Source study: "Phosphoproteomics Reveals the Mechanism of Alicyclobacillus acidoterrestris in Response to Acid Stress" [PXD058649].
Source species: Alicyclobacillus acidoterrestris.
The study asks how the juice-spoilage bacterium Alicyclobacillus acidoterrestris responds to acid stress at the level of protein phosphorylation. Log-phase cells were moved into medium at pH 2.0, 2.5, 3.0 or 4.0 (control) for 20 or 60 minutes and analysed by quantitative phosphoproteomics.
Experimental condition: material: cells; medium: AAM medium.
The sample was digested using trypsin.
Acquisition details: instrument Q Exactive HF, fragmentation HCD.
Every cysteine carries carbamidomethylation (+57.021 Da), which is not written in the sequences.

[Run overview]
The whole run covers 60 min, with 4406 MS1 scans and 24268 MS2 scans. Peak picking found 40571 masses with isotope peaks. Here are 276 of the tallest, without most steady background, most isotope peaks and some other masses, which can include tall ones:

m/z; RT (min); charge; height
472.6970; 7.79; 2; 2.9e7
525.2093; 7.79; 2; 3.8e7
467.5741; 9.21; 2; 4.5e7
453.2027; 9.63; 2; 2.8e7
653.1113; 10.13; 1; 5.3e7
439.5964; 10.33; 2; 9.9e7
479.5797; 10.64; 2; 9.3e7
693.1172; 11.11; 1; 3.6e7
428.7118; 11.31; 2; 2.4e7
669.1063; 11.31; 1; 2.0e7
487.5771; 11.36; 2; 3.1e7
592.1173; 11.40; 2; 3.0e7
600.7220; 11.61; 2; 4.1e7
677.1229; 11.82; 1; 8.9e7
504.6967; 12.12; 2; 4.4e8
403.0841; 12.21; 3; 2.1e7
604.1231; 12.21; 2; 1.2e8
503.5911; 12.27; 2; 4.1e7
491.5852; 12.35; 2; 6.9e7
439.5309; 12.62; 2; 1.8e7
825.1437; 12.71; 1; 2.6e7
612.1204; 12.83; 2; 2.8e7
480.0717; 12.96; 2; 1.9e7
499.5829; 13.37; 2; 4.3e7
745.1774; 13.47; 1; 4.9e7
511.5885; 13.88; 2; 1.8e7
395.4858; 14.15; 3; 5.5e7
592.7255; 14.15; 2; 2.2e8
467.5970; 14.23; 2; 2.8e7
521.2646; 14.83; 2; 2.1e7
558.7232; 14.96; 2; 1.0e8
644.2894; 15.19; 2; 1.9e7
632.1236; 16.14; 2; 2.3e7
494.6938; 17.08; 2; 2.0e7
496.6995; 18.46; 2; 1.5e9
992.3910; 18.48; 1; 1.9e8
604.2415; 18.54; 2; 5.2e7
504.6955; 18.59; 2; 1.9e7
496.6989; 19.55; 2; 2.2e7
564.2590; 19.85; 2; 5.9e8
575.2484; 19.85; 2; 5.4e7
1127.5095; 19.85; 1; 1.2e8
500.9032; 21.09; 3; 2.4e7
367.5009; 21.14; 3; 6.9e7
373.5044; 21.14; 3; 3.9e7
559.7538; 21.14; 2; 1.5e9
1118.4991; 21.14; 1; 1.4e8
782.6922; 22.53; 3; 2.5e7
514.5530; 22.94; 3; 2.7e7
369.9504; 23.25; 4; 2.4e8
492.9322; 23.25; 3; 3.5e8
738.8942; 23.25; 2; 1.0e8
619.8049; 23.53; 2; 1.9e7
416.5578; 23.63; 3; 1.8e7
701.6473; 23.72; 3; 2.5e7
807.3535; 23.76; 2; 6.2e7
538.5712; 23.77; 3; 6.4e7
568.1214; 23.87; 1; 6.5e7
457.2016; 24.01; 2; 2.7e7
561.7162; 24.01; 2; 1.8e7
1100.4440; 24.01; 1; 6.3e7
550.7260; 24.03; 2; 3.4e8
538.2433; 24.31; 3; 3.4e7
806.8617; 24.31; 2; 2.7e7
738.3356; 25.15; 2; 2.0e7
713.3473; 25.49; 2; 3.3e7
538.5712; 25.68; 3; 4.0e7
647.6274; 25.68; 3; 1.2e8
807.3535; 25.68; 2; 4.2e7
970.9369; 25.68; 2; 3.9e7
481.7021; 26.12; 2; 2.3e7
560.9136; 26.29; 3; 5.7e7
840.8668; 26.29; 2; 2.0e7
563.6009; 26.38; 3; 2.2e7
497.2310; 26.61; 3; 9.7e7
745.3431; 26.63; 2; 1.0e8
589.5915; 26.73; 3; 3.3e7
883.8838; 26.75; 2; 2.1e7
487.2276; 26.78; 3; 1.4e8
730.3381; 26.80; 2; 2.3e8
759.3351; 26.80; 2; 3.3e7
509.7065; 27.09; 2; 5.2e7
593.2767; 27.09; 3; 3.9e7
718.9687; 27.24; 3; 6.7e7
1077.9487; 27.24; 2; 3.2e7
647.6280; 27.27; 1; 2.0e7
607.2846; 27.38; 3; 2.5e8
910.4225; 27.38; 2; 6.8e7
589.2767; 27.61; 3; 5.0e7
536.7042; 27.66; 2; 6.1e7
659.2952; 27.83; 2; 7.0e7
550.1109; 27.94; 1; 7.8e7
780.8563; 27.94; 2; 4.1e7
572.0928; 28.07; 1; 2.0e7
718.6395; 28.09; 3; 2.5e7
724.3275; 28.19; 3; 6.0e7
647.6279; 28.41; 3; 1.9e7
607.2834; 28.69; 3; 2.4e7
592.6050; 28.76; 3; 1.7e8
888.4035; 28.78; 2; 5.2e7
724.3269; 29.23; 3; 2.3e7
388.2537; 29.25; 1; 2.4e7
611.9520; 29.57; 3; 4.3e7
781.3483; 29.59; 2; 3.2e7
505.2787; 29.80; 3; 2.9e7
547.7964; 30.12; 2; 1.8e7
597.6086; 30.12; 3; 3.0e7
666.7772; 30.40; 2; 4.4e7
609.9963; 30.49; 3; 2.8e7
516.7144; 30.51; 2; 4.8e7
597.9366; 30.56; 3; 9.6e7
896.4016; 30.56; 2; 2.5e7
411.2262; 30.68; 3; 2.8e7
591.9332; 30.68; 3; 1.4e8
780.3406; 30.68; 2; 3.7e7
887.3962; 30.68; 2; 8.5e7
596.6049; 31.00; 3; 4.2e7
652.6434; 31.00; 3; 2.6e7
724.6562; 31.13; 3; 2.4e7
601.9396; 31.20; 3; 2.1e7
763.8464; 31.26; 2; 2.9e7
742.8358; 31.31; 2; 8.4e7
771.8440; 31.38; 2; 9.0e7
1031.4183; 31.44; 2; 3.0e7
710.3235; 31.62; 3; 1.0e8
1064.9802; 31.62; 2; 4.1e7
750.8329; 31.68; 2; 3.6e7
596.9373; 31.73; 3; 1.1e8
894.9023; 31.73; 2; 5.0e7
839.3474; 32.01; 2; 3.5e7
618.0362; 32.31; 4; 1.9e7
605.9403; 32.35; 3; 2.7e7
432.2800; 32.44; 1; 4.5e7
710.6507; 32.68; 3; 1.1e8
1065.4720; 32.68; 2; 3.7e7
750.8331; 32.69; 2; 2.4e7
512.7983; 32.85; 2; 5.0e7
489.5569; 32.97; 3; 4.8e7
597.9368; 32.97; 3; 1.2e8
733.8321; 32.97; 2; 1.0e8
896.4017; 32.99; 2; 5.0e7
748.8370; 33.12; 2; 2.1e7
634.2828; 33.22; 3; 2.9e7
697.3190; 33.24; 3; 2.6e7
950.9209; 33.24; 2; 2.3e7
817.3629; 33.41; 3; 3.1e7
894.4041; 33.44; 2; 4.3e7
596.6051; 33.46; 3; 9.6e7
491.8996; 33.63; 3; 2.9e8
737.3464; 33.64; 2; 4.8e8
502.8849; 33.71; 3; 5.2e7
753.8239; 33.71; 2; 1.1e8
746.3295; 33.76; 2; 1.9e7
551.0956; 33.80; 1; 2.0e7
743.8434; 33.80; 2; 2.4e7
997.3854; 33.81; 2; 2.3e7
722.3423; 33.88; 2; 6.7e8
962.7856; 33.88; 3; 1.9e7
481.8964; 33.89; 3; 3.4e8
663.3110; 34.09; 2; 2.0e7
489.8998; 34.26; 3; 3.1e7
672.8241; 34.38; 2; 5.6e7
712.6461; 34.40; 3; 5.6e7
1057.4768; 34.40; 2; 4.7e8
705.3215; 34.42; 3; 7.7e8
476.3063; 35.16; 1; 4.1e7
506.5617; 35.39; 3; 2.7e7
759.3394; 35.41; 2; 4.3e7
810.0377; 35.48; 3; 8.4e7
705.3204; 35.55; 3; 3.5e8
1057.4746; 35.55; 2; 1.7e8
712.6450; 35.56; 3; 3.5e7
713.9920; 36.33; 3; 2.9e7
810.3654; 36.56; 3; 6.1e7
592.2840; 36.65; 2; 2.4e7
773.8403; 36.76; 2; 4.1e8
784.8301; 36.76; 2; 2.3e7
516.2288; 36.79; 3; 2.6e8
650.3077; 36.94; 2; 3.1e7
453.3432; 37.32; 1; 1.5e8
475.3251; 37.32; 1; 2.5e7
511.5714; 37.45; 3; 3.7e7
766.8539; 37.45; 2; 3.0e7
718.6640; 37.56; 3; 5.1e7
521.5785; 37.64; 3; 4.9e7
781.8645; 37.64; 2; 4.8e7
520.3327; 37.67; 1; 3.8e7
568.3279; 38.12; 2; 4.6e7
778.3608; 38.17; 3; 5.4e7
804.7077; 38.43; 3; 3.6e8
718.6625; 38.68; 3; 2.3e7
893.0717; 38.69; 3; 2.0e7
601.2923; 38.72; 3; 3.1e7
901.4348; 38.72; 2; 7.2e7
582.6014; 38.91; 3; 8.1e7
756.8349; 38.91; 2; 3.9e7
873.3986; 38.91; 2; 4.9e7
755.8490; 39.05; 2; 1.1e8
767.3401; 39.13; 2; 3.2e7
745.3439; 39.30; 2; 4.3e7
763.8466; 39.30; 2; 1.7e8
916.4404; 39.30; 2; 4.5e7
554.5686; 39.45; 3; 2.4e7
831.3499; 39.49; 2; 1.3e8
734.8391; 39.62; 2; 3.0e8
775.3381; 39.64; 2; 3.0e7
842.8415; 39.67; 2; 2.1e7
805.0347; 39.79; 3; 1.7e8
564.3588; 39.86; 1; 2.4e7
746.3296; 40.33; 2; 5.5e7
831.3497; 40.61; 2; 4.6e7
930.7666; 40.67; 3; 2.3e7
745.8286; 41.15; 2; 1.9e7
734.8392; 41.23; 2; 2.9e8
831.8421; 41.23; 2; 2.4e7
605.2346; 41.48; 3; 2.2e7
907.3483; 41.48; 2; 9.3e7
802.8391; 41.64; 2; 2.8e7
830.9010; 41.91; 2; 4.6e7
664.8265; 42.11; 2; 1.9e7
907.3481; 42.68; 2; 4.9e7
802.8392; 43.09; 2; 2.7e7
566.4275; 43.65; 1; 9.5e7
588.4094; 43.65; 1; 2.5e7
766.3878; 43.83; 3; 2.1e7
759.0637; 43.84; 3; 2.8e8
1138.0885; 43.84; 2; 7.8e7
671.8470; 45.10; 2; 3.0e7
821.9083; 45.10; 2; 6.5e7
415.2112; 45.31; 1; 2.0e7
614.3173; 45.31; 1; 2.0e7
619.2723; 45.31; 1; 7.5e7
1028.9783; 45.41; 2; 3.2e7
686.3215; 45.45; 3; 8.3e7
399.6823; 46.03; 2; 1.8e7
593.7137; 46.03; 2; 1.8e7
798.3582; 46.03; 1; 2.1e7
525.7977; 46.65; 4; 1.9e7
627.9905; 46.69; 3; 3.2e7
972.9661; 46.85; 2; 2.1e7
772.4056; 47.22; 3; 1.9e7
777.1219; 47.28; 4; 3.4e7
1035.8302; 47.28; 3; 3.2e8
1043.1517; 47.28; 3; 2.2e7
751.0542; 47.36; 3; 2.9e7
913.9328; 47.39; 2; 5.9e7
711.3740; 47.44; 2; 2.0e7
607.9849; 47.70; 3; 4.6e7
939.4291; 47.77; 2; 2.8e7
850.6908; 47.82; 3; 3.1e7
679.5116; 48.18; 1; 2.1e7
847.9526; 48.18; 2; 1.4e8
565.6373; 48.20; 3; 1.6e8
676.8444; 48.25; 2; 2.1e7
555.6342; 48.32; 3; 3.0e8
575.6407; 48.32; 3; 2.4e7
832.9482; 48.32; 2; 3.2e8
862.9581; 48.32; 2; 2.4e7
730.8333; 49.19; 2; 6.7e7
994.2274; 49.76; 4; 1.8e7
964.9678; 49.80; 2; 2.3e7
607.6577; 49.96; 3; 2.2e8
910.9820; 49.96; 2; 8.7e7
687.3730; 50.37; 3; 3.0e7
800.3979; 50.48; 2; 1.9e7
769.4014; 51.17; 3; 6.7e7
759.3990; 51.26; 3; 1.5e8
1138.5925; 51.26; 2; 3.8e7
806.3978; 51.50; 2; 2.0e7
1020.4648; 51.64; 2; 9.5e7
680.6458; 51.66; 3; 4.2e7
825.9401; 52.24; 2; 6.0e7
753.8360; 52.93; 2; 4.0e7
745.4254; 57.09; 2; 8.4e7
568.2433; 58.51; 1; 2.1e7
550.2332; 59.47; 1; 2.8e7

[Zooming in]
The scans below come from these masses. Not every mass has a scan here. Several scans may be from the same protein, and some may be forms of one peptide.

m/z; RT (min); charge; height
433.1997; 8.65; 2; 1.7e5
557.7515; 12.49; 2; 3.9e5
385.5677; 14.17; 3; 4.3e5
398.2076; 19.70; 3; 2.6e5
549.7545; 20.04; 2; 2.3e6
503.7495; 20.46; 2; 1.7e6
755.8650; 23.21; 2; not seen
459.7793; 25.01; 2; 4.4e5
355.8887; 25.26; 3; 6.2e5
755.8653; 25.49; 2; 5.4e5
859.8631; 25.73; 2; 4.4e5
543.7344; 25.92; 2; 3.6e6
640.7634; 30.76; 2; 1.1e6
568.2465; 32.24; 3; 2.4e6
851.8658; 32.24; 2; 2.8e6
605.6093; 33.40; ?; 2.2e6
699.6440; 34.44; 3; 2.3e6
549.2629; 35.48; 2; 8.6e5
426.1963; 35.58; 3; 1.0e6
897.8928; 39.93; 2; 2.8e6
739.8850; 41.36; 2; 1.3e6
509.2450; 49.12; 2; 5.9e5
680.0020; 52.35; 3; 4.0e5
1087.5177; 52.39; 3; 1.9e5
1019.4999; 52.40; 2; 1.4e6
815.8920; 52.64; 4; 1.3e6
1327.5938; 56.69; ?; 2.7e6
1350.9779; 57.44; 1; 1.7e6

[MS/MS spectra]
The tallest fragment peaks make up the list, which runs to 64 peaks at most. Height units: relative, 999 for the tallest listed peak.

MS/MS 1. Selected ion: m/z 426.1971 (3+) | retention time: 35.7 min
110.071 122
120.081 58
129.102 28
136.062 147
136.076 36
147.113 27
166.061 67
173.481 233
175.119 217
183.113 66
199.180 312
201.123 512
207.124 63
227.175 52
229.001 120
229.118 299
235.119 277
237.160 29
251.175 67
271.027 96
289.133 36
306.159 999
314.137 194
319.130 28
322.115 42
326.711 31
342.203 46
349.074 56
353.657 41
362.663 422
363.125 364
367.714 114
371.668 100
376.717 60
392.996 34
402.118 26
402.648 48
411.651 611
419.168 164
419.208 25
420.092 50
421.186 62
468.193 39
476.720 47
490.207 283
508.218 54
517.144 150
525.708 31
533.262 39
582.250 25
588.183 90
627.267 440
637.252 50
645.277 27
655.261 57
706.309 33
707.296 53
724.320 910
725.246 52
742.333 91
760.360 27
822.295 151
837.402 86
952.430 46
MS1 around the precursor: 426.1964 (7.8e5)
Putative peptide: ILDLPHS(ph)DMR
Match probability: 99%
Peak annotations: y2 (306.159), y6-98 (724.320), y6^2 (411.651), int(LD-28) (201.123), y5-98 (627.267), y6-98^2 (362.663), y5^2 (363.125), a2 (199.180), int(LD) (229.118), y4-98 (490.207), int(PH) (235.119), y1 (175.119), y5-98^2 (314.137), y6 (822.295), int(PHS(ph)D) (517.144), imm(H) (110.071), y4 (588.183), y7-98 (837.402), int(PH-28) (207.124), y3 (421.186), y5 (725.246), b2 (227.175), int(HS(ph)D) (420.092), y6-18^2 (402.648), y8-98^2 (476.720), b3 (342.203), y8-98 (952.430), y9-98^2 (533.262), y7^2 (468.193), y2-17 (289.133), y8^2 (525.708), int(PHS(ph)) (402.118), y7-98^2 (419.208), y9^2 (582.250)

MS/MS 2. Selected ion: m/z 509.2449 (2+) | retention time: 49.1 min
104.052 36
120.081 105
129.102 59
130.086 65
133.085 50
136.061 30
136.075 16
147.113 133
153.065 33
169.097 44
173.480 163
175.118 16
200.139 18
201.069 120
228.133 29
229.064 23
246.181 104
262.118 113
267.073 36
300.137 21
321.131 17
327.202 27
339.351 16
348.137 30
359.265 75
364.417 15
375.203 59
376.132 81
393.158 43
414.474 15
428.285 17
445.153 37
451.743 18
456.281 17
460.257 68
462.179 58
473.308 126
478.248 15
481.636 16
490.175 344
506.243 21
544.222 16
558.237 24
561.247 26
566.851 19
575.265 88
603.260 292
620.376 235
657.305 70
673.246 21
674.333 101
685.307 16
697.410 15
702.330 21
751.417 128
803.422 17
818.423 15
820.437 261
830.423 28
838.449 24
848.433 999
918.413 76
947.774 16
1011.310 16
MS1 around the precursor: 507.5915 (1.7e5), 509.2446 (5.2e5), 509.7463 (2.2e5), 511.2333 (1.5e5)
Putative peptide: VS(ph)MFNLVK
Match probability: 99%
Peak annotations: y7-98 (820.437), y5 (620.376), y1 (147.113), y6 (751.417), y4 (473.308), imm(F) (120.081), y2 (246.181), b6-98 (674.333), y7 (918.413), y3 (359.265), precursor-98^2 (460.257), y1-17 (130.086), int(FNL) (375.203), y1-18 (129.102), b2-98 (169.097), int(MFN) (393.158), imm(M) (104.052), b2 (267.073), int(NLV) (327.202), b5-98 (561.247), b3-98 (300.137), int(MFNL) (506.243), y4-17 (456.281)

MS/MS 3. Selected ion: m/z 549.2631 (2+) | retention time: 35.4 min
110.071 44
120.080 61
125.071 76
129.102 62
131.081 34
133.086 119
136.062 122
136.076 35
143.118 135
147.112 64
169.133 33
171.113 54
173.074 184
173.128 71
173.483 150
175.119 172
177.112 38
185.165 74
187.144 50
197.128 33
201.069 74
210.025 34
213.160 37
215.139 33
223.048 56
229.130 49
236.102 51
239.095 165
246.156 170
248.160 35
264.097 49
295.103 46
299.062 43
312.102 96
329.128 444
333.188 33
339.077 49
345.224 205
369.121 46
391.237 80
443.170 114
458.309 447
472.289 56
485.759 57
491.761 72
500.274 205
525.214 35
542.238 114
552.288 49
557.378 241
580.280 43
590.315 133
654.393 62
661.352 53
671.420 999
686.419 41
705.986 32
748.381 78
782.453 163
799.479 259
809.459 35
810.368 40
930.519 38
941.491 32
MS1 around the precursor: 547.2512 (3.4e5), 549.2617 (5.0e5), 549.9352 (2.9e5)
Putative peptide: S(ph)MQNVLVAR
Match probability: 99%
Peak annotations: y6 (671.420), y4 (458.309), b3-98 (329.128), y7 (799.479), y5 (557.378), y3 (345.224), precursor-98^2 (500.274), y1 (175.119), y2 (246.156), y7-17 (782.453), int(VA-28) (143.118), b5-98 (542.238), b4-98 (443.170), int(VL-28) (185.165), b2-98 (201.069), y6-17 (654.393), int(VA) (171.113), y2-17 (229.130), y8 (930.519), int(VL) (213.160)

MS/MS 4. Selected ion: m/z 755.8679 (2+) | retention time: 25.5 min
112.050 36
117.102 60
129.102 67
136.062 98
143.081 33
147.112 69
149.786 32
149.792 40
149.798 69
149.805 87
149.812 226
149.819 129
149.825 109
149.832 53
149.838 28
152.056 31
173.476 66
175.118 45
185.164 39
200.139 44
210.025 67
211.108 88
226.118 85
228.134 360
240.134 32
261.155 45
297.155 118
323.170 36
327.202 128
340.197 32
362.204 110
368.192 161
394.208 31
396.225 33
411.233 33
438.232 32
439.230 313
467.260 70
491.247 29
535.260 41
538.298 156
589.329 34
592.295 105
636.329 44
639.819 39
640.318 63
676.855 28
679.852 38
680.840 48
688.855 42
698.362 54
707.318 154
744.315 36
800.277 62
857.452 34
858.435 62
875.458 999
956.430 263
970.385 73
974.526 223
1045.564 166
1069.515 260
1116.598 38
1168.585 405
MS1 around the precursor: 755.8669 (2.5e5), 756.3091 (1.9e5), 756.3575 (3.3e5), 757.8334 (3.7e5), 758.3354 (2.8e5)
Putative peptide: AAAT(ph)AAVPAAATTTSR
Match probability: 90%
Peak annotations: y9 (875.458), b6-98 (439.230), y10 (974.526), y11 (1045.564), b5-98 (368.192), b7-98 (538.298), b4-98 (297.155), y9-17 (858.435), y1 (175.118), y6 (636.329), y12 (1116.598), y9-18 (857.452), b2 (143.081), y9^2 (438.232), int(PAA) (240.134)

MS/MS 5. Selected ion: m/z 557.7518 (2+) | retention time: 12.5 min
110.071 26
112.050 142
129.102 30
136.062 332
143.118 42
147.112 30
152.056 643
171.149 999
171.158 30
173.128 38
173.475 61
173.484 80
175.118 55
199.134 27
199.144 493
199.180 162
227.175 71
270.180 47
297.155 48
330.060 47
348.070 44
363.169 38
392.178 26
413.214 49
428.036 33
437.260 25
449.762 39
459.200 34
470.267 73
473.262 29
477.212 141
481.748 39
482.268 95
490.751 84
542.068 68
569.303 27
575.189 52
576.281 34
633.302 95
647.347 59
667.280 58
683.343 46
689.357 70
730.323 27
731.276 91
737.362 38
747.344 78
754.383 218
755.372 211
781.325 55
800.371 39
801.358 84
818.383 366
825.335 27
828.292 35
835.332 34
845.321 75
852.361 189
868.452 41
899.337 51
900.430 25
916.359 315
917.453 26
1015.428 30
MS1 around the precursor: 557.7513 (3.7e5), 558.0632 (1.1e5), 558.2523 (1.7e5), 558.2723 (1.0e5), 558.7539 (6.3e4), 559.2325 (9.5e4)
Putative peptide: VVANGVNS(ph)M(ox)K
Match probability: 99%
Peak annotations: a2 (171.149), b2 (199.144), y8-98 (818.383), y8 (916.359), y8-64 (852.361), y4-98 (477.212), y6-98 (633.302), y6 (731.276), y7-98 (747.344), y7 (845.321), y6-64 (667.280), y7-64 (781.325), y4 (575.189), y8-17 (899.337), b3 (270.180), y3-98 (363.169), y7-17 (828.292), y5-98 (576.281), y9 (1015.428), y1-18 (129.102), y1 (147.112), y9-98 (917.453)

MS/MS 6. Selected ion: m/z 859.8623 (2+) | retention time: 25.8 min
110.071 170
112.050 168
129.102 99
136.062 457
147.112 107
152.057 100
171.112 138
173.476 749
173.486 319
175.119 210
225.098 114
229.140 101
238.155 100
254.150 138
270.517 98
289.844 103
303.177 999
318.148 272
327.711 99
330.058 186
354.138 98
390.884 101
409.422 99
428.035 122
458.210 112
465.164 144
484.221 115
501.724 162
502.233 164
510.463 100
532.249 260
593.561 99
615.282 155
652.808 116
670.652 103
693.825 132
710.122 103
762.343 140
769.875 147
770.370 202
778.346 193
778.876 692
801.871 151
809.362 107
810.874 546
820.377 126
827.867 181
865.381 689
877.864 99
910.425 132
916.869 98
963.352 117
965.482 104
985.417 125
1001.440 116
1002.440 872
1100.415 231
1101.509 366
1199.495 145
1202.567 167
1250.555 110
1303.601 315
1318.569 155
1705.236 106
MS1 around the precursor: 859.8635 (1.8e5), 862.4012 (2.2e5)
Putative peptide: GLM(ox)TTVHSYT(ph)NDQR
Match probability: 98%
Peak annotations: y2 (303.177), y8-98 (1002.440), y7-98 (865.381), precursor-98^2 (810.874), y9-98 (1101.509), y11-98 (1303.601), b3 (318.148), y4 (532.249), y8 (1100.415), y1 (175.119), y6-98 (778.346), precursor-64^2 (827.867), imm(H) (110.071), y10-98 (1202.567), b5-18 (502.233), y8-98^2 (501.724), y5-98 (615.282), b12-98 (1318.569), y9 (1199.495), b3-64 (254.150), b2 (171.112), y7 (963.352), int(HS) (225.098)

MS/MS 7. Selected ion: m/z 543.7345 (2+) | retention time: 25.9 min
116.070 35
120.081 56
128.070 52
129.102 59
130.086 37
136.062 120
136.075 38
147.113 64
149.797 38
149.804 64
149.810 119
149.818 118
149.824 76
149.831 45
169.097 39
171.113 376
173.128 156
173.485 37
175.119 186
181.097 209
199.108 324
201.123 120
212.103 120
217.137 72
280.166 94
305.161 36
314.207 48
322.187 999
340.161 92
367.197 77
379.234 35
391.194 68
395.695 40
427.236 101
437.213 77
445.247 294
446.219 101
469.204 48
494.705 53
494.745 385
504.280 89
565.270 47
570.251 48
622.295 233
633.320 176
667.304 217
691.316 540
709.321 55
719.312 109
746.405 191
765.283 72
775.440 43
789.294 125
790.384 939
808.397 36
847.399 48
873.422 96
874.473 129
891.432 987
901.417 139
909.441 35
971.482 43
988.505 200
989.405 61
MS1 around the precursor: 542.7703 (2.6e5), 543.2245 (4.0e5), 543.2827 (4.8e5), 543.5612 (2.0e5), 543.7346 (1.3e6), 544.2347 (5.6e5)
Putative peptide: PTVS(ph)GQDFR
Match probability: 99%
Peak annotations: y2 (322.187), y8-98 (891.432), y7-98 (790.384), y6-98 (691.316), precursor-98^2 (494.745), a2 (171.113), b2 (199.108), y5 (622.295), b7-98 (667.304), b2-18 (181.097), y1 (175.119), int(TV-28) (173.128), y6 (789.294), int(TV) (201.123), y8-98^2 (446.219), b3-18 (280.166), b4-98 (367.197), y3 (437.213), b7 (765.283), y8 (989.405), imm(F) (120.081), y4 (565.270), y7-98^2 (395.695), y2-17 (305.161)

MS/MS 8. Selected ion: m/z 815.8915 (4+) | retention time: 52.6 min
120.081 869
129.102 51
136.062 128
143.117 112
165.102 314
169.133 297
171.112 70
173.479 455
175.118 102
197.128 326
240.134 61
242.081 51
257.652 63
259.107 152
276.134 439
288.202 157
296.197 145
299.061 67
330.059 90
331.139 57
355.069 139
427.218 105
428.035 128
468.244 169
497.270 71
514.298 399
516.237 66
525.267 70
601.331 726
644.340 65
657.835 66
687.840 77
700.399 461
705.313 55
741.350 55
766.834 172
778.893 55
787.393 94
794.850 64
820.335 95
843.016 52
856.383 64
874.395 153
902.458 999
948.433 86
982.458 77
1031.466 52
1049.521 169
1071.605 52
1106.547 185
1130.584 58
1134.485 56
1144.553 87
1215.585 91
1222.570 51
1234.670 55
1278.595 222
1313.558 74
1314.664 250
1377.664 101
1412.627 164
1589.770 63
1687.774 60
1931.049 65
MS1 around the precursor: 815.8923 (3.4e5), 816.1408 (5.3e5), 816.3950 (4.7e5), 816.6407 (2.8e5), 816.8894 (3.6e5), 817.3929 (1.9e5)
Putative peptide: FQPT(ph)LDYDDKTIAVPVVGDGFSDVSPEIR
Match probability: 30%
Alternatives: FQPTLDY(ph)DDKTIAVPVVGDGFSDVSPEIR (30%); FQPTLDYDDKT(ph)IAVPVVGDGFSDVSPEIR (25%)
The doubt is over which residue is modified.
Peak annotations (top candidate): y8 (902.458), imm(F) (120.081), y5 (601.331), y6 (700.399), b2 (276.134), y4 (514.298), int(VP) (197.128), int(VP-28) (169.133), y12 (1278.595), y10 (1106.547), int(PVVGD) (468.244), y9 (1049.521), y2 (288.202), b2-17 (259.107), int(VPV) (296.197), int(AV-28) (143.117), int(SPEI) (427.218), y1 (175.118), y13 (1377.664), y15^2 (787.393), y4-17 (497.270), y9^2 (525.267), int(AV) (171.112), b13^2 (794.850), y4^2 (257.652), b14-98 (1589.770), b14 (1687.774)

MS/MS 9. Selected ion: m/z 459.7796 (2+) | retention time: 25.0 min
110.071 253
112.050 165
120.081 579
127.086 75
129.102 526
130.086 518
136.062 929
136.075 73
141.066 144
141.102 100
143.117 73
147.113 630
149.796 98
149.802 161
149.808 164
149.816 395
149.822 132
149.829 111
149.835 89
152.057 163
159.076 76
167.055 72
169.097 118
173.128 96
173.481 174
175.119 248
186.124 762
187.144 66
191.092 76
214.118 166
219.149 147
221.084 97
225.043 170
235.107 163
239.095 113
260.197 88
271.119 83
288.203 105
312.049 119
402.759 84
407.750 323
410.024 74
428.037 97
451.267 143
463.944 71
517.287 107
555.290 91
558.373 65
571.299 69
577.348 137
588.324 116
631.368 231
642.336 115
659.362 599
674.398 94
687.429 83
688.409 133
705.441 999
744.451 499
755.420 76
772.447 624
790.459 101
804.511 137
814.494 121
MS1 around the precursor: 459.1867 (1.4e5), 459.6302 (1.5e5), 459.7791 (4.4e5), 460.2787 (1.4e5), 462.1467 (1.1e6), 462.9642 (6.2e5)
Putative peptide: NVFRAALK
Match probability: 99%
Peak annotations: y6 (705.441), a2 (186.124), y1 (147.113), b7 (772.447), b6 (659.362), imm(F) (120.081), y1-18 (129.102), y1-17 (130.086), a7 (744.451), a6 (631.368), b2 (214.118), precursor-17^2 (451.267), y7 (804.511), y6-17 (688.409), b5 (588.324), b6-17 (642.336), b4 (517.287), y2 (260.197), y7^2 (402.759), b7-17 (755.420), b5-17 (571.299), y5 (558.373)

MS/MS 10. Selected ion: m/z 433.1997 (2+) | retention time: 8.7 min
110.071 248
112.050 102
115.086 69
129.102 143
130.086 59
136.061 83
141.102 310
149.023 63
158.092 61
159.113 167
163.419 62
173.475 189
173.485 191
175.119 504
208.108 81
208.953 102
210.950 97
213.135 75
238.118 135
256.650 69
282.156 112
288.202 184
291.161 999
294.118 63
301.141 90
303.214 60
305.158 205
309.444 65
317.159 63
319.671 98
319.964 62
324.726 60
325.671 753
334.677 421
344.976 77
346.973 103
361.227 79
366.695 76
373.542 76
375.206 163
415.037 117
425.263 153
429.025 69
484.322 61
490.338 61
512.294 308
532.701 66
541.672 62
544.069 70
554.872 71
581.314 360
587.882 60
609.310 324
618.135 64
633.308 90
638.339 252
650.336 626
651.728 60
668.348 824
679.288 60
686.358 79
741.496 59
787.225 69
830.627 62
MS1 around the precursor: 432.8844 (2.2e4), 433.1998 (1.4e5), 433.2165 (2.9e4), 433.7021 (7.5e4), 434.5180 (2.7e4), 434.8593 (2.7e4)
Putative peptide: VSS(ph)SHIR
Match probability: 99%
Peak annotations: y5-98^2 (291.161), y6-98 (668.348), y1 (175.119), y6-98^2 (334.677), y5-98 (581.314), y4 (512.294), imm(H) (110.071), y2 (288.202), a2 (159.113), y3 (425.263), y4^2 (256.650), y1-17 (158.092), y5 (679.288)

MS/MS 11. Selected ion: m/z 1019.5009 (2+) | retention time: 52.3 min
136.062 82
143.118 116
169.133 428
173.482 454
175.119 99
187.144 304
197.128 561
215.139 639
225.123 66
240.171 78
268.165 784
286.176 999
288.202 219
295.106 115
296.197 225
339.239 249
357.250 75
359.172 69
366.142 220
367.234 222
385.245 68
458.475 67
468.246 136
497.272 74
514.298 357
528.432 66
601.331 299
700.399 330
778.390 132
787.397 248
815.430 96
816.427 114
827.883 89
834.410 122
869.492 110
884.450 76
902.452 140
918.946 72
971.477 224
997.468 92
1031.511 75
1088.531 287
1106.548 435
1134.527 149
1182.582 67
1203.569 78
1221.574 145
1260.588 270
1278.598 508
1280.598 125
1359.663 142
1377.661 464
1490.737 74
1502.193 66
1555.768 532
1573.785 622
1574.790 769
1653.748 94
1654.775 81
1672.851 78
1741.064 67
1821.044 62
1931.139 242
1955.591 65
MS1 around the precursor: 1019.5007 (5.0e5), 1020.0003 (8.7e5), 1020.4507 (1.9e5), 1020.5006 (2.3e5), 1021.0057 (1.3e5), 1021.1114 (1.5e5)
Putative peptide: T(ph)IAVPVVGDGFSDVSPEIR
Match probability: 99%
Peak annotations: b3-98 (268.165), y15+i (1574.790), y15 (1573.785), b2-98 (197.128), y15-18 (1555.768), y12 (1278.598), y13 (1377.661), y10 (1106.548), y4 (514.298), y6 (700.399), y5 (601.331), y10-18 (1088.531), y12-18 (1260.588), y15^2 (787.397), int(VPV) (296.197), b4-98 (367.234), b3 (366.142), y2 (288.202), y11 (1221.574), y13-18 (1359.663), y8 (902.452), int(PVVGD) (468.246), y15-18^2 (778.390), b2 (295.106), y1 (175.119), y7 (815.430), y11-18 (1203.569), y16 (1672.851), y8-18 (884.450), y9-18 (1031.511), y4-17 (497.272)

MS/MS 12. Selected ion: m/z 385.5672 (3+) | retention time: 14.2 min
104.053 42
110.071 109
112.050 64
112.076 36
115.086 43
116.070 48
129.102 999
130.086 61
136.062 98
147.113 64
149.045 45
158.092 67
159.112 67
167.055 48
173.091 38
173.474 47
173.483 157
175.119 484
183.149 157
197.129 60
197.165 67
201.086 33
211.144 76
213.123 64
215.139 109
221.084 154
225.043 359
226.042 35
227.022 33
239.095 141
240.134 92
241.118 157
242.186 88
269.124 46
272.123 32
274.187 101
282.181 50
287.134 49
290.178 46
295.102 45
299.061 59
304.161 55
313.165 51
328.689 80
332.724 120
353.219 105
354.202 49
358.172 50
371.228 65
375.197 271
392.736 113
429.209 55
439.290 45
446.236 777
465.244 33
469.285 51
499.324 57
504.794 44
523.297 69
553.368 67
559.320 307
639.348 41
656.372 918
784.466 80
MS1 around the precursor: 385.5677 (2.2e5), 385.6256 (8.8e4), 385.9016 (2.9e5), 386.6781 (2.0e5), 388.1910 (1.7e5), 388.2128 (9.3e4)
Putative peptide: KEIKPLAAER
Match probability: 99%
Peak annotations: y6 (656.372), y4 (446.236), y1 (175.119), y5 (559.320), y3 (375.197), b2-17 (241.118), int(PL-28) (183.149), y7^2 (392.736), b3-18 (353.219), b2-18 (240.134), int(IK) (242.186), y6^2 (328.689), y7 (784.466), int(PL) (211.144), y1-17 (158.092), b3 (371.228), b4 (499.324), y2 (304.161), y4-17 (429.209), int(PLA) (282.181), y3-17 (358.172), b3-17 (354.202), y2-17 (287.134), b5-17^2 (290.178), y9-18^2 (504.794), y6-17 (639.348), int(AE-28) (173.091), int(AE) (201.086), int(AAE) (272.123)

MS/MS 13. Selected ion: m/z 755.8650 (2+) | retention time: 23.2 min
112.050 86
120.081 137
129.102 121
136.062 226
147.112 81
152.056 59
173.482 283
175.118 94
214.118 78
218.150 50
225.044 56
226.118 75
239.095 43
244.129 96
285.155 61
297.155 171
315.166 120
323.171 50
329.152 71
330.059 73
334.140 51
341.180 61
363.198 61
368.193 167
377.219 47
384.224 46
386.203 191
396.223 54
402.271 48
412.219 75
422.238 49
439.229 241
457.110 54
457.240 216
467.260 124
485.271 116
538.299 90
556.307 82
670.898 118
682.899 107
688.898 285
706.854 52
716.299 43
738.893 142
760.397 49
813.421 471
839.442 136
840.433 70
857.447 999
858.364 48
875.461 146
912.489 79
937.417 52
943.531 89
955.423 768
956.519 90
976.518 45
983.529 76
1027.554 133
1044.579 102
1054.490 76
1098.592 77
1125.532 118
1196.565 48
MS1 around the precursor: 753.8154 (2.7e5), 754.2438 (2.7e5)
Putative peptide: AAATAAVPAAATT(ph)TSR
Match probability: 55%
Alternatives: AAATAAVPAAAT(ph)TTSR (35%); AAATAAVPAAATTTS(ph)R (5%)
The doubt is over which residue is modified.
Peak annotations (top candidate): y9-98 (857.447), y9 (955.423), b6-18 (439.229), b6 (457.240), b5 (386.203), b4-18 (297.155), b5-18 (368.193), y11-98 (1027.554), b4 (315.166), y11 (1125.532), int(AAT) (244.129), y1 (175.118), b7-18 (538.299), y10-98 (956.519), b7 (556.307), b3 (214.118), y12-98 (1098.592), y10 (1054.490), int(PAAAT) (412.219), int(AAT-18) (226.118), y3 (363.198), y9-18 (937.417), y8-98 (760.397), y8 (858.364), y12 (1196.565), y6 (716.299)

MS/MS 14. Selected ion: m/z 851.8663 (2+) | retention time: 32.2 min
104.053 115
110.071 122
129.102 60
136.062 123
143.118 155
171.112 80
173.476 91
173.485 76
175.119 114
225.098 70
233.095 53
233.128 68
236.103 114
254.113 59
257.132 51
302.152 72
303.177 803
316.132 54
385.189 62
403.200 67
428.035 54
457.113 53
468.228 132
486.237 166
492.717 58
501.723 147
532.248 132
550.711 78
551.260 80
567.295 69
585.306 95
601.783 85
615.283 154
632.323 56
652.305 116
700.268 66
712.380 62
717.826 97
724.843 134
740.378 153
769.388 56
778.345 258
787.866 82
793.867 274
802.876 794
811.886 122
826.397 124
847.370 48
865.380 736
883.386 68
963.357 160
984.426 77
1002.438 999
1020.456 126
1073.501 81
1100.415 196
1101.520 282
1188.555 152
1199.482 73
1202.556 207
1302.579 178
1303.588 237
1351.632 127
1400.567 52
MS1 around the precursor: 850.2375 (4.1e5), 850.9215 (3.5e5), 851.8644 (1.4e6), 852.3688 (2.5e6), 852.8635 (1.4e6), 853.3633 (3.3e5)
Against scan 6, this peptide measures about 15.99 Da lighter. Shared peaks include scan 6's b2, y1, y2, y4, y7, y8 and y9. Moved by the same mass: that scan's b3 to 302.152.
Putative peptide: GLMTTVHSYT(ph)NDQR
Match probability: 99%
Peak annotations: y8-98 (1002.438), y2 (303.177), precursor-98^2 (802.876), y7-98 (865.380), y6-98 (778.345), b12-98+i (1303.588), y10-98 (1202.556), y8 (1100.415), b12-98 (1302.579), b5-18 (486.237), y7 (963.357), a2 (143.118), y5-98 (615.283), b7 (740.378), y8-98^2 (501.723), y4 (532.248), imm(H) (110.071), y11-98^2 (652.305), imm(M) (104.053), y1 (175.119), y12-98^2 (717.826), b6-18 (585.306), y10-98^2 (601.783), b10-98 (1073.501), y9-98^2 (551.260), b2 (171.112), y8^2 (550.711), y9 (1199.482), b3 (302.152), int(HS) (225.098), b4 (403.200), a7 (712.380), b4-18 (385.189), int(MT) (233.095)

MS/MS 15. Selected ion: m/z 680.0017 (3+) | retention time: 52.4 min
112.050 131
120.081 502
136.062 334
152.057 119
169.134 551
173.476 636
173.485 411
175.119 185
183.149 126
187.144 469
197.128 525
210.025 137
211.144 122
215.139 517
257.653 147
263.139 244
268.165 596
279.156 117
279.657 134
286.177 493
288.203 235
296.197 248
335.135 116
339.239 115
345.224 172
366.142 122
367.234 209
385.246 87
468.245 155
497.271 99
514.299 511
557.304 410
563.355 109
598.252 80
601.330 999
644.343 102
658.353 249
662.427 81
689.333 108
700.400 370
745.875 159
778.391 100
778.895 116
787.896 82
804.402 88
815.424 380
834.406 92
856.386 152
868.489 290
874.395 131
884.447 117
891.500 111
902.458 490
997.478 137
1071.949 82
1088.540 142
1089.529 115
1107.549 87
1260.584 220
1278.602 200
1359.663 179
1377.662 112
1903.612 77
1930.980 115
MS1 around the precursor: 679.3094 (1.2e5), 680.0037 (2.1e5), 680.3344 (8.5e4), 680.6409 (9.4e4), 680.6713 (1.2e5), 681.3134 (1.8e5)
Same neutral mass as scan 11, in a different charge state and at about the same time. A modification may sit on another residue here, which would move the fragments between the two sites. Recurring here: scan 11's y1, y2, y4, y5, y6 and y7.
Putative peptide: TIAVPVVGDGFS(ph)DVSPEIR
Match probability: 65%
Alternatives: T(ph)IAVPVVGDGFSDVSPEIR (35%)
The doubt is over which residue is modified.
Peak annotations (top candidate): y5 (601.330), b3-18 (268.165), b2-18 (197.128), b2 (215.139), y4 (514.299), imm(F) (120.081), b3 (286.177), a2 (187.144), y7 (815.424), y6 (700.400), int(VPV) (296.197), y2 (288.203), y12-98 (1260.584), b4-18 (367.234), y1 (175.119), y13-98 (1359.663), int(PVVGD) (468.245), y4^2 (257.653), y10-98 (1088.540), y8-98 (884.447), y15-98^2+i (778.895), b10-18 (891.500), b6-18 (563.355), y15-98^2 (778.391), y4-17 (497.271), b4 (385.246), b7-18 (662.427)

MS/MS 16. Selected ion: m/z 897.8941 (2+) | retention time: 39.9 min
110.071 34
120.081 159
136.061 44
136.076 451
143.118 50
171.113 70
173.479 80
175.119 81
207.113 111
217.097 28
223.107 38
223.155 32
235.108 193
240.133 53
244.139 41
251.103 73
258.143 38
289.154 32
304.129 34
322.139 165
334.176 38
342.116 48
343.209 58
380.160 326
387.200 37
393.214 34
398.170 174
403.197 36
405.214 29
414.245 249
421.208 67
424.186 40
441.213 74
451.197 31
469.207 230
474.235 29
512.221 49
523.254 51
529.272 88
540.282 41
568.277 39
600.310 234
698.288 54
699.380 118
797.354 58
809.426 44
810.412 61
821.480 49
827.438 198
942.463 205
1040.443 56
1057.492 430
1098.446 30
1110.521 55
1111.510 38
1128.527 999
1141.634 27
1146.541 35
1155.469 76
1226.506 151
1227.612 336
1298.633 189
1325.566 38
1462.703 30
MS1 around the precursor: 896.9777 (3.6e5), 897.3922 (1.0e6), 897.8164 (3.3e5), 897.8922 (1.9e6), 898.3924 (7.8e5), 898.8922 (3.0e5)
Putative peptide: FSYAVADDQVADAVS(ph)R with an M+1 precursor
Match probability: 99%
Peak annotations: y11-98 (1128.527), imm(Y) (136.076), y10-98 (1057.492), y12-98 (1227.612), b3-18 (380.160), y4-98 (414.245), y6-98 (600.310), b4 (469.207), y9-98 (942.463), y8-98 (827.438), b2 (235.108), y13-98 (1298.633), b3 (398.170), int(SYA) (322.139), imm(F) (120.081), y11 (1226.506), y7-98 (699.380), a2 (207.113), y5-98 (529.272), y1 (175.119), y10 (1155.469), a4 (441.213), int(SY) (251.103), int(AV) (171.113), int(SYAV) (421.208), y3-98 (343.209), y7 (797.354), y9 (1040.443), y6 (698.288), int(AV-28) (143.118), y4 (512.221), y2 (342.116), a5 (540.282), y2-98 (244.139), b5 (568.277), int(YAV) (334.176), y12 (1325.566), int(SY-28) (223.107), int(SYA-18) (304.129), b4-18 (451.197), int(YAVA) (405.214), b2-18 (217.097)

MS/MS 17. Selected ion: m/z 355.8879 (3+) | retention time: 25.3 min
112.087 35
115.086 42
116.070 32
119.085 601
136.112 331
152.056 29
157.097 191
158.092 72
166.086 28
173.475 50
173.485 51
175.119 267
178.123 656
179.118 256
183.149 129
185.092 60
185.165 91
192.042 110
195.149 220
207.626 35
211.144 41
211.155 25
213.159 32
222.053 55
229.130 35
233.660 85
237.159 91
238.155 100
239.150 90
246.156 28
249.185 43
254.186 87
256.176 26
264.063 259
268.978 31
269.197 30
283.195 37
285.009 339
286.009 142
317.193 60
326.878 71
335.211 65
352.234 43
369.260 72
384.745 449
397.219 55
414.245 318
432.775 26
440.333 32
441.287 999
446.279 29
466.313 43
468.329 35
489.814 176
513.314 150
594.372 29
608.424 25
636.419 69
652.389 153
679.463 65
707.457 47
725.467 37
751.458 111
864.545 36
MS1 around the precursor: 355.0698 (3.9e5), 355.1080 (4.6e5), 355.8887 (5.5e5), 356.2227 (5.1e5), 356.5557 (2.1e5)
Putative peptide: SPLVRVPAAR
Match probability: 99%
Peak annotations: y8^2 (441.287), y7^2 (384.745), y4 (414.245), y1 (175.119), a2 (157.097), y9^2 (489.814), y6-17 (652.389), y5 (513.314), int(PL-28) (183.149), y7-17 (751.458), int(LV-28) (185.165), int(LVR) (369.260), y1-17 (158.092), y9^3 (326.878), y6^2 (335.211), b2 (185.092), y3 (317.193), y4-17 (397.219), int(PLVR) (466.313), int(PL) (211.144), y8-17 (864.545), y2-17 (229.130), int(LVRV) (468.329), imm(R-17) (112.087), y4^2 (207.626), int(LV) (213.159), b9^2 (446.279), y2 (246.156), int(VR) (256.176), y8-17^2 (432.775)

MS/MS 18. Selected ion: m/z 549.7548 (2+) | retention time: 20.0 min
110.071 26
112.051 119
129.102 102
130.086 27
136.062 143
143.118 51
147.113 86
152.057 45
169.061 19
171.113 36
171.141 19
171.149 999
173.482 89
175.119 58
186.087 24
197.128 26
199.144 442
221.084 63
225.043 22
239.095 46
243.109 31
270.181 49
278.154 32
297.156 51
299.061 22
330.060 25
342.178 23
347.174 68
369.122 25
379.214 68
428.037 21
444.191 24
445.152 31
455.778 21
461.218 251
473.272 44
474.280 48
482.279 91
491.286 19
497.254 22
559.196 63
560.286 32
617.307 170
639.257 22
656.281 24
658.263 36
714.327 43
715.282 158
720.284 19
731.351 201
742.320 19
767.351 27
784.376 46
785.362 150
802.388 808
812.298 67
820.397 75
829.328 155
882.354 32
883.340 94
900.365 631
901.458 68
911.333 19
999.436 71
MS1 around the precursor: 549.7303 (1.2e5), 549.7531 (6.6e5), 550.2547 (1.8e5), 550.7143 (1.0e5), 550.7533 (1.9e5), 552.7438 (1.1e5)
Against scan 5, this peptide measures about 15.99 Da lighter. Recurring here: that scan's b2, b3 and y1. Shifted by that mass: that scan's y4 to 559.196, y6 to 715.282, y7 to 829.328, y8 to 900.365, y9 to 999.436.
Putative peptide: VVANGVNS(ph)MK
Match probability: 99%
Peak annotations: a2 (171.149), y8-98 (802.388), y8 (900.365), b2 (199.144), y4-98 (461.218), y7-98 (731.351), y6-98 (617.307), y6 (715.282), y7 (829.328), y1-18 (129.102), y8-17 (883.340), y1 (147.113), y9 (999.436), y9-98 (901.458), y3-98 (347.174), y7-17 (812.298), y4 (559.196), int(VA-28) (143.118), b3 (270.181), y5 (658.263), int(VA) (171.113), y5-98 (560.286), y8-18 (882.354), y2 (278.154), y3 (445.152), int(ANG) (243.109), y1-17 (130.086), int(AN) (186.087), int(VANG) (342.178)

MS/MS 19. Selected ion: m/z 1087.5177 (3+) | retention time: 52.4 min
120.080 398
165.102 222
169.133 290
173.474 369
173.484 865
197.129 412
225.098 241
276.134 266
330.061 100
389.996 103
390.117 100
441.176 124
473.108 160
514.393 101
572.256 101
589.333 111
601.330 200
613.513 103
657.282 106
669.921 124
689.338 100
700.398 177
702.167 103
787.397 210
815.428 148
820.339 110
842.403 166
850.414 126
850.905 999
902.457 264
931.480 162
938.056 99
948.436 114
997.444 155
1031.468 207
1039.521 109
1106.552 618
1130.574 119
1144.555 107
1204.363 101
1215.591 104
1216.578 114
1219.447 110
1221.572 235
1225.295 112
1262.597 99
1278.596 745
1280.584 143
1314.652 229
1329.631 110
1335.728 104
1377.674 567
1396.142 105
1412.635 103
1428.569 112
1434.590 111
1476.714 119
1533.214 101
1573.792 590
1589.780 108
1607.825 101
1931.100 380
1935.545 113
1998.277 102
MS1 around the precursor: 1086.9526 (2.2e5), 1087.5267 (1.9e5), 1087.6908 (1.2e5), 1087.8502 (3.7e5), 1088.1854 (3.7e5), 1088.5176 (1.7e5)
Putative peptide: FQPT(ph)LDYDDKTIAVPVVGDGFSDVSPEIR
Match probability: 50%
Alternatives: FQPTLDYDDKT(ph)IAVPVVGDGFSDVSPEIR (25%); FQPTLDY(ph)DDKTIAVPVVGDGFSDVSPEIR (15%)
The doubt is over which residue is modified.
Peak annotations (top candidate): y12 (1278.596), y10 (1106.552), y15 (1573.792), y13 (1377.674), imm(F) (120.080), b2 (276.134), y8 (902.457), y11 (1221.572), y15^2 (787.397), y5 (601.330), y6 (700.398), y7 (815.428), y14 (1476.714), b14-98 (1589.780), y13^2 (689.338)

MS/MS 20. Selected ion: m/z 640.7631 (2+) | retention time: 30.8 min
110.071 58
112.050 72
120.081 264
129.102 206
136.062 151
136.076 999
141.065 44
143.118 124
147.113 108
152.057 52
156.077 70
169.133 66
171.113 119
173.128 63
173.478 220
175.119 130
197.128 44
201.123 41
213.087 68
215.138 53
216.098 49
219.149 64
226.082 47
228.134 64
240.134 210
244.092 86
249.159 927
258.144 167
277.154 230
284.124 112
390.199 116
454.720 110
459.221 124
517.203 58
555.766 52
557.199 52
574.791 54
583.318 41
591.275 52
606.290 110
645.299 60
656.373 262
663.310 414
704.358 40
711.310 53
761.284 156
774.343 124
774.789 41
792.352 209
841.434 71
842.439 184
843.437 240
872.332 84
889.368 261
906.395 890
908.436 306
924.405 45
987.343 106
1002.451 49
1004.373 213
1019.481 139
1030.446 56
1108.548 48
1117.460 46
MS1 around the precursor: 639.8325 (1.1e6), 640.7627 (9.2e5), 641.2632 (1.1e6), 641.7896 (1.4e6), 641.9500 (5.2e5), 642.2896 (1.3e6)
Putative peptide: YLNEGFS(ph)GGEK
Match probability: 99%
Peak annotations: imm(Y) (136.076), a2 (249.159), y9-98 (906.395), y7-98 (663.310), imm(F) (120.081), b2 (277.154), y9 (1004.373), y8-98 (792.352), y1-18 (129.102), y2-18 (258.144), y7 (761.284), y10-98 (1019.481), y5-98 (459.221), y4 (390.199), y6-98 (606.290), y1 (147.113), int(NE) (244.092), int(LN) (228.134), y5 (557.199), int(NE-28) (216.098), int(NE-18) (226.082), y10 (1117.460)

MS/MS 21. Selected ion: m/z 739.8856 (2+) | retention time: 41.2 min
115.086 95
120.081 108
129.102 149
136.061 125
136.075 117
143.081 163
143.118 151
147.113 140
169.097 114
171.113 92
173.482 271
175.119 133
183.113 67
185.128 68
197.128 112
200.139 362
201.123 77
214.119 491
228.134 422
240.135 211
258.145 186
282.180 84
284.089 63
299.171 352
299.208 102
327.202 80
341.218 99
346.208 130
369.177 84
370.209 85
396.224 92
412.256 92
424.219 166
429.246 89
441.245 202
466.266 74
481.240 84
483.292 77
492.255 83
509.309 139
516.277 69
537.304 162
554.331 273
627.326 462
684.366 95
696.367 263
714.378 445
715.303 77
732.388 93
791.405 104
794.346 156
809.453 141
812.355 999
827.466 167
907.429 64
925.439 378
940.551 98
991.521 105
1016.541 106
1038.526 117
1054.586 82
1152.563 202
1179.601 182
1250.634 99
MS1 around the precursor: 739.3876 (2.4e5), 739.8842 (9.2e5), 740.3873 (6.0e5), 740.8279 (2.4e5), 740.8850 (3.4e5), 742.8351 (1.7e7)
Putative peptide: AAALNIIPTST(ph)GAAK
Match probability: 75%
Alternatives: AAALNIIPTS(ph)TGAAK (20%)
The doubt is over which residue is modified.
Peak annotations (top candidate): y8 (812.355), b3 (214.119), y8-98 (714.378), int(LN) (228.134), y9 (925.439), y2-18 (200.139), int(ALN) (299.171), b6 (554.331), b5 (441.245), y11 (1152.563), y9-98 (827.466), b5-17 (424.219), b2 (143.081), b6-17 (537.304), y8-18 (794.346), y1-18 (129.102), y1 (147.113), y4 (346.208), y10 (1038.526), a4 (299.208), int(LNI) (341.218), y10-98 (940.551), a2 (115.086), int(ALNI) (412.256), y5-98 (429.246), int(AALN) (370.209), y11-98 (1054.586), b4 (327.202), y2-17 (201.123), y7 (715.303), y6-98 (516.277), int(AL) (185.128), y9-18 (907.429)

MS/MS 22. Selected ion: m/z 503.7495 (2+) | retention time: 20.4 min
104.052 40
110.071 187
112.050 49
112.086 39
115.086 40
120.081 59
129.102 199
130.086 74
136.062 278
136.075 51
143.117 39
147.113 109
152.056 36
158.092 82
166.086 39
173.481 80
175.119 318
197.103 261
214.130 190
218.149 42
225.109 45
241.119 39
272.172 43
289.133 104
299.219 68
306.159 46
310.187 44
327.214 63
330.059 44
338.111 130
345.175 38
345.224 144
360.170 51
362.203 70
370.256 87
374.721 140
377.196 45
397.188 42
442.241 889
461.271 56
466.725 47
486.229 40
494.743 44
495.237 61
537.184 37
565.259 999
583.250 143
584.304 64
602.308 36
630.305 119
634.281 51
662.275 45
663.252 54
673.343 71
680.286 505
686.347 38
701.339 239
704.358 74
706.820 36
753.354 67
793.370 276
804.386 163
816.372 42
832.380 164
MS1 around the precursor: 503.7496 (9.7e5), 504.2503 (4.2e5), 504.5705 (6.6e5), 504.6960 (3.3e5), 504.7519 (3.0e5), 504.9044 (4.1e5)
Putative peptide: GRLN(deam)GMAMR
Match probability: 99%
Peak annotations: y5 (565.259), b4 (442.241), y6 (680.286), y1 (175.119), y7 (793.370), b2-17 (197.103), b7 (701.339), b2 (214.130), b8 (832.380), a8 (804.386), b6 (630.305), y2-17 (289.133), y1-17 (158.092), a7 (673.343), a3 (299.219), b3 (327.214), precursor-17^2 (495.237), y3-17 (360.170), y8-17^2 (466.725), y2 (306.159), y3 (377.196), b3-17 (310.187), precursor-18^2 (494.743), y7^2 (397.188), imm(M) (104.052), imm(R-17) (112.086), a6 (602.308)

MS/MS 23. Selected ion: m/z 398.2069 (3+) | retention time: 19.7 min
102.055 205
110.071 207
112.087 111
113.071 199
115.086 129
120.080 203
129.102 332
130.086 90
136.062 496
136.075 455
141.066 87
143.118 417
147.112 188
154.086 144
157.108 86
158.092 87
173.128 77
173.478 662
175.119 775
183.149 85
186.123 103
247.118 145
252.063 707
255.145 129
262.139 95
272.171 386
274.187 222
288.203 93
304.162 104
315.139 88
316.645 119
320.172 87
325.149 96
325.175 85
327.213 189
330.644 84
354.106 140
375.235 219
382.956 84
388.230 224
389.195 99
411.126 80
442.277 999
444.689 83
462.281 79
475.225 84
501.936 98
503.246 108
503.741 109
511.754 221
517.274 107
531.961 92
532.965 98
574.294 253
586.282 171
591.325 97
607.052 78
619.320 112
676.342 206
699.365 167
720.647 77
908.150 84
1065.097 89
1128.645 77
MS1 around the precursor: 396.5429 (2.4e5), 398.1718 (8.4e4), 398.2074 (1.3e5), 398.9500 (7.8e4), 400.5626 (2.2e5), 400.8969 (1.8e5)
Putative peptide: GIRYEGENVR
Match probability: 99%
Peak annotations: y1 (175.119), imm(Y) (136.075), a2 (143.118), y5 (574.294), y3 (388.230), y2 (274.187), y8^2 (511.754), b6 (676.342), imm(E) (102.055), b3 (327.213), b5 (619.320), imm(R-17) (112.087), y4 (517.274), a5 (591.325), y1-17 (158.092), y1-18 (157.108)

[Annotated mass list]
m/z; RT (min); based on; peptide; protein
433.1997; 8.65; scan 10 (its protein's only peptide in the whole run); VSS(ph)SHIR; Riboflavin biosynthesis protein (T0BZJ8) (rests on one peptide)
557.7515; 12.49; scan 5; VVANGVNS(ph)M(ox)K; sufC
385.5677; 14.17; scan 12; KEIKPLAAER; Dihydrolipoamide acetyltransferase component of pyruvate dehydrogenase complex (T0BR58)
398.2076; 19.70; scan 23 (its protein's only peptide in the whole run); GIRYEGENVR; rplF (rests on one peptide)
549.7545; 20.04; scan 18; VVANGVNS(ph)MK; sufC
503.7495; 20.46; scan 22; GRLN(deam)GMAMR; gap
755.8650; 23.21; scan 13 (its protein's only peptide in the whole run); AAATAAVPAAATT(ph)TSR (site uncertain); yidC (rests on one peptide)
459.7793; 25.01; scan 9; NVFRAALK; gap
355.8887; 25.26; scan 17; SPLVRVPAAR; glnA
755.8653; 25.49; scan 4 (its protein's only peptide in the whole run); AAAT(ph)AAVPAAATTTSR; yidC (rests on one peptide)
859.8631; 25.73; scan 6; GLM(ox)TTVHSYT(ph)NDQR; gap
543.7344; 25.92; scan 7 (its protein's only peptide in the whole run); PTVS(ph)GQDFR; Riboflavin biosynthesis protein (T0BZJ8) (rests on one peptide)
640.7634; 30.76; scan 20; YLNEGFS(ph)GGEK; sufC
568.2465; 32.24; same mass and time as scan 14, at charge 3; GLMTTVHSYT(ph)NDQR; gap
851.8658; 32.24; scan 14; GLMTTVHSYT(ph)NDQR; gap
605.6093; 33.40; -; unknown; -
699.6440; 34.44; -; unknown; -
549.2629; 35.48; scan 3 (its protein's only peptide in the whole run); S(ph)MQNVLVAR; GspE/PulE family protein (T0CXN6) (rests on one peptide)
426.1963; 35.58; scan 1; ILDLPHS(ph)DMR; gap
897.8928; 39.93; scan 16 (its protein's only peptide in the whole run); FSYAVADDQVADAVS(ph)R with an M+1 precursor; Aminotransferase (A0A9E7D073) (rests on one peptide)
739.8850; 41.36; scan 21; AAALNIIPTST(ph)GAAK (site uncertain); gap
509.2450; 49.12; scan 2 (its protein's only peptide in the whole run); VS(ph)MFNLVK; DUF1641 domain-containing protein (T0DN26) (rests on one peptide)
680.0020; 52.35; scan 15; TIAVPVVGDGFS(ph)DVSPEIR (site uncertain); pknB
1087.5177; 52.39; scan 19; FQPT(ph)LDYDDKTIAVPVVGDGFSDVSPEIR (site uncertain); pknB
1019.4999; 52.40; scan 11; T(ph)IAVPVVGDGFSDVSPEIR; pknB
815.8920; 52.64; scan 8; FQPT(ph)LDYDDKTIAVPVVGDGFSDVSPEIR (site uncertain); pknB
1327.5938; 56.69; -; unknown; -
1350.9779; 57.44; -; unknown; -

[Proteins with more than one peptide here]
- Scans 1, 6, 9, 14, 21 and 22: 5 peptides of Glyceraldehyde-3-phosphate dehydrogenase (gap, T0BM94). These scans cover residues 16-23, 174-197, 201-215 and 226-234 of its 334 residues.
- Scans 5, 18 and 20: 2 peptides of Fe-S cluster assembly ATPase SufC (sufC, T0BKY3). These scans cover residues 143-153 and 185-194 of its 261 residues.
- Scans 7 and 10: 2 peptides of Riboflavin biosynthesis protein (K1I37_10300, T0BZJ8). These scans cover residues 162-168 and 249-257 of its 316 residues.
- Scans 8, 11, 15 and 19: 2 peptides of Serine/threonine-protein kinase PrkC (pknB, T0DQ25). These scans cover residues 280-308 of its 675 residues.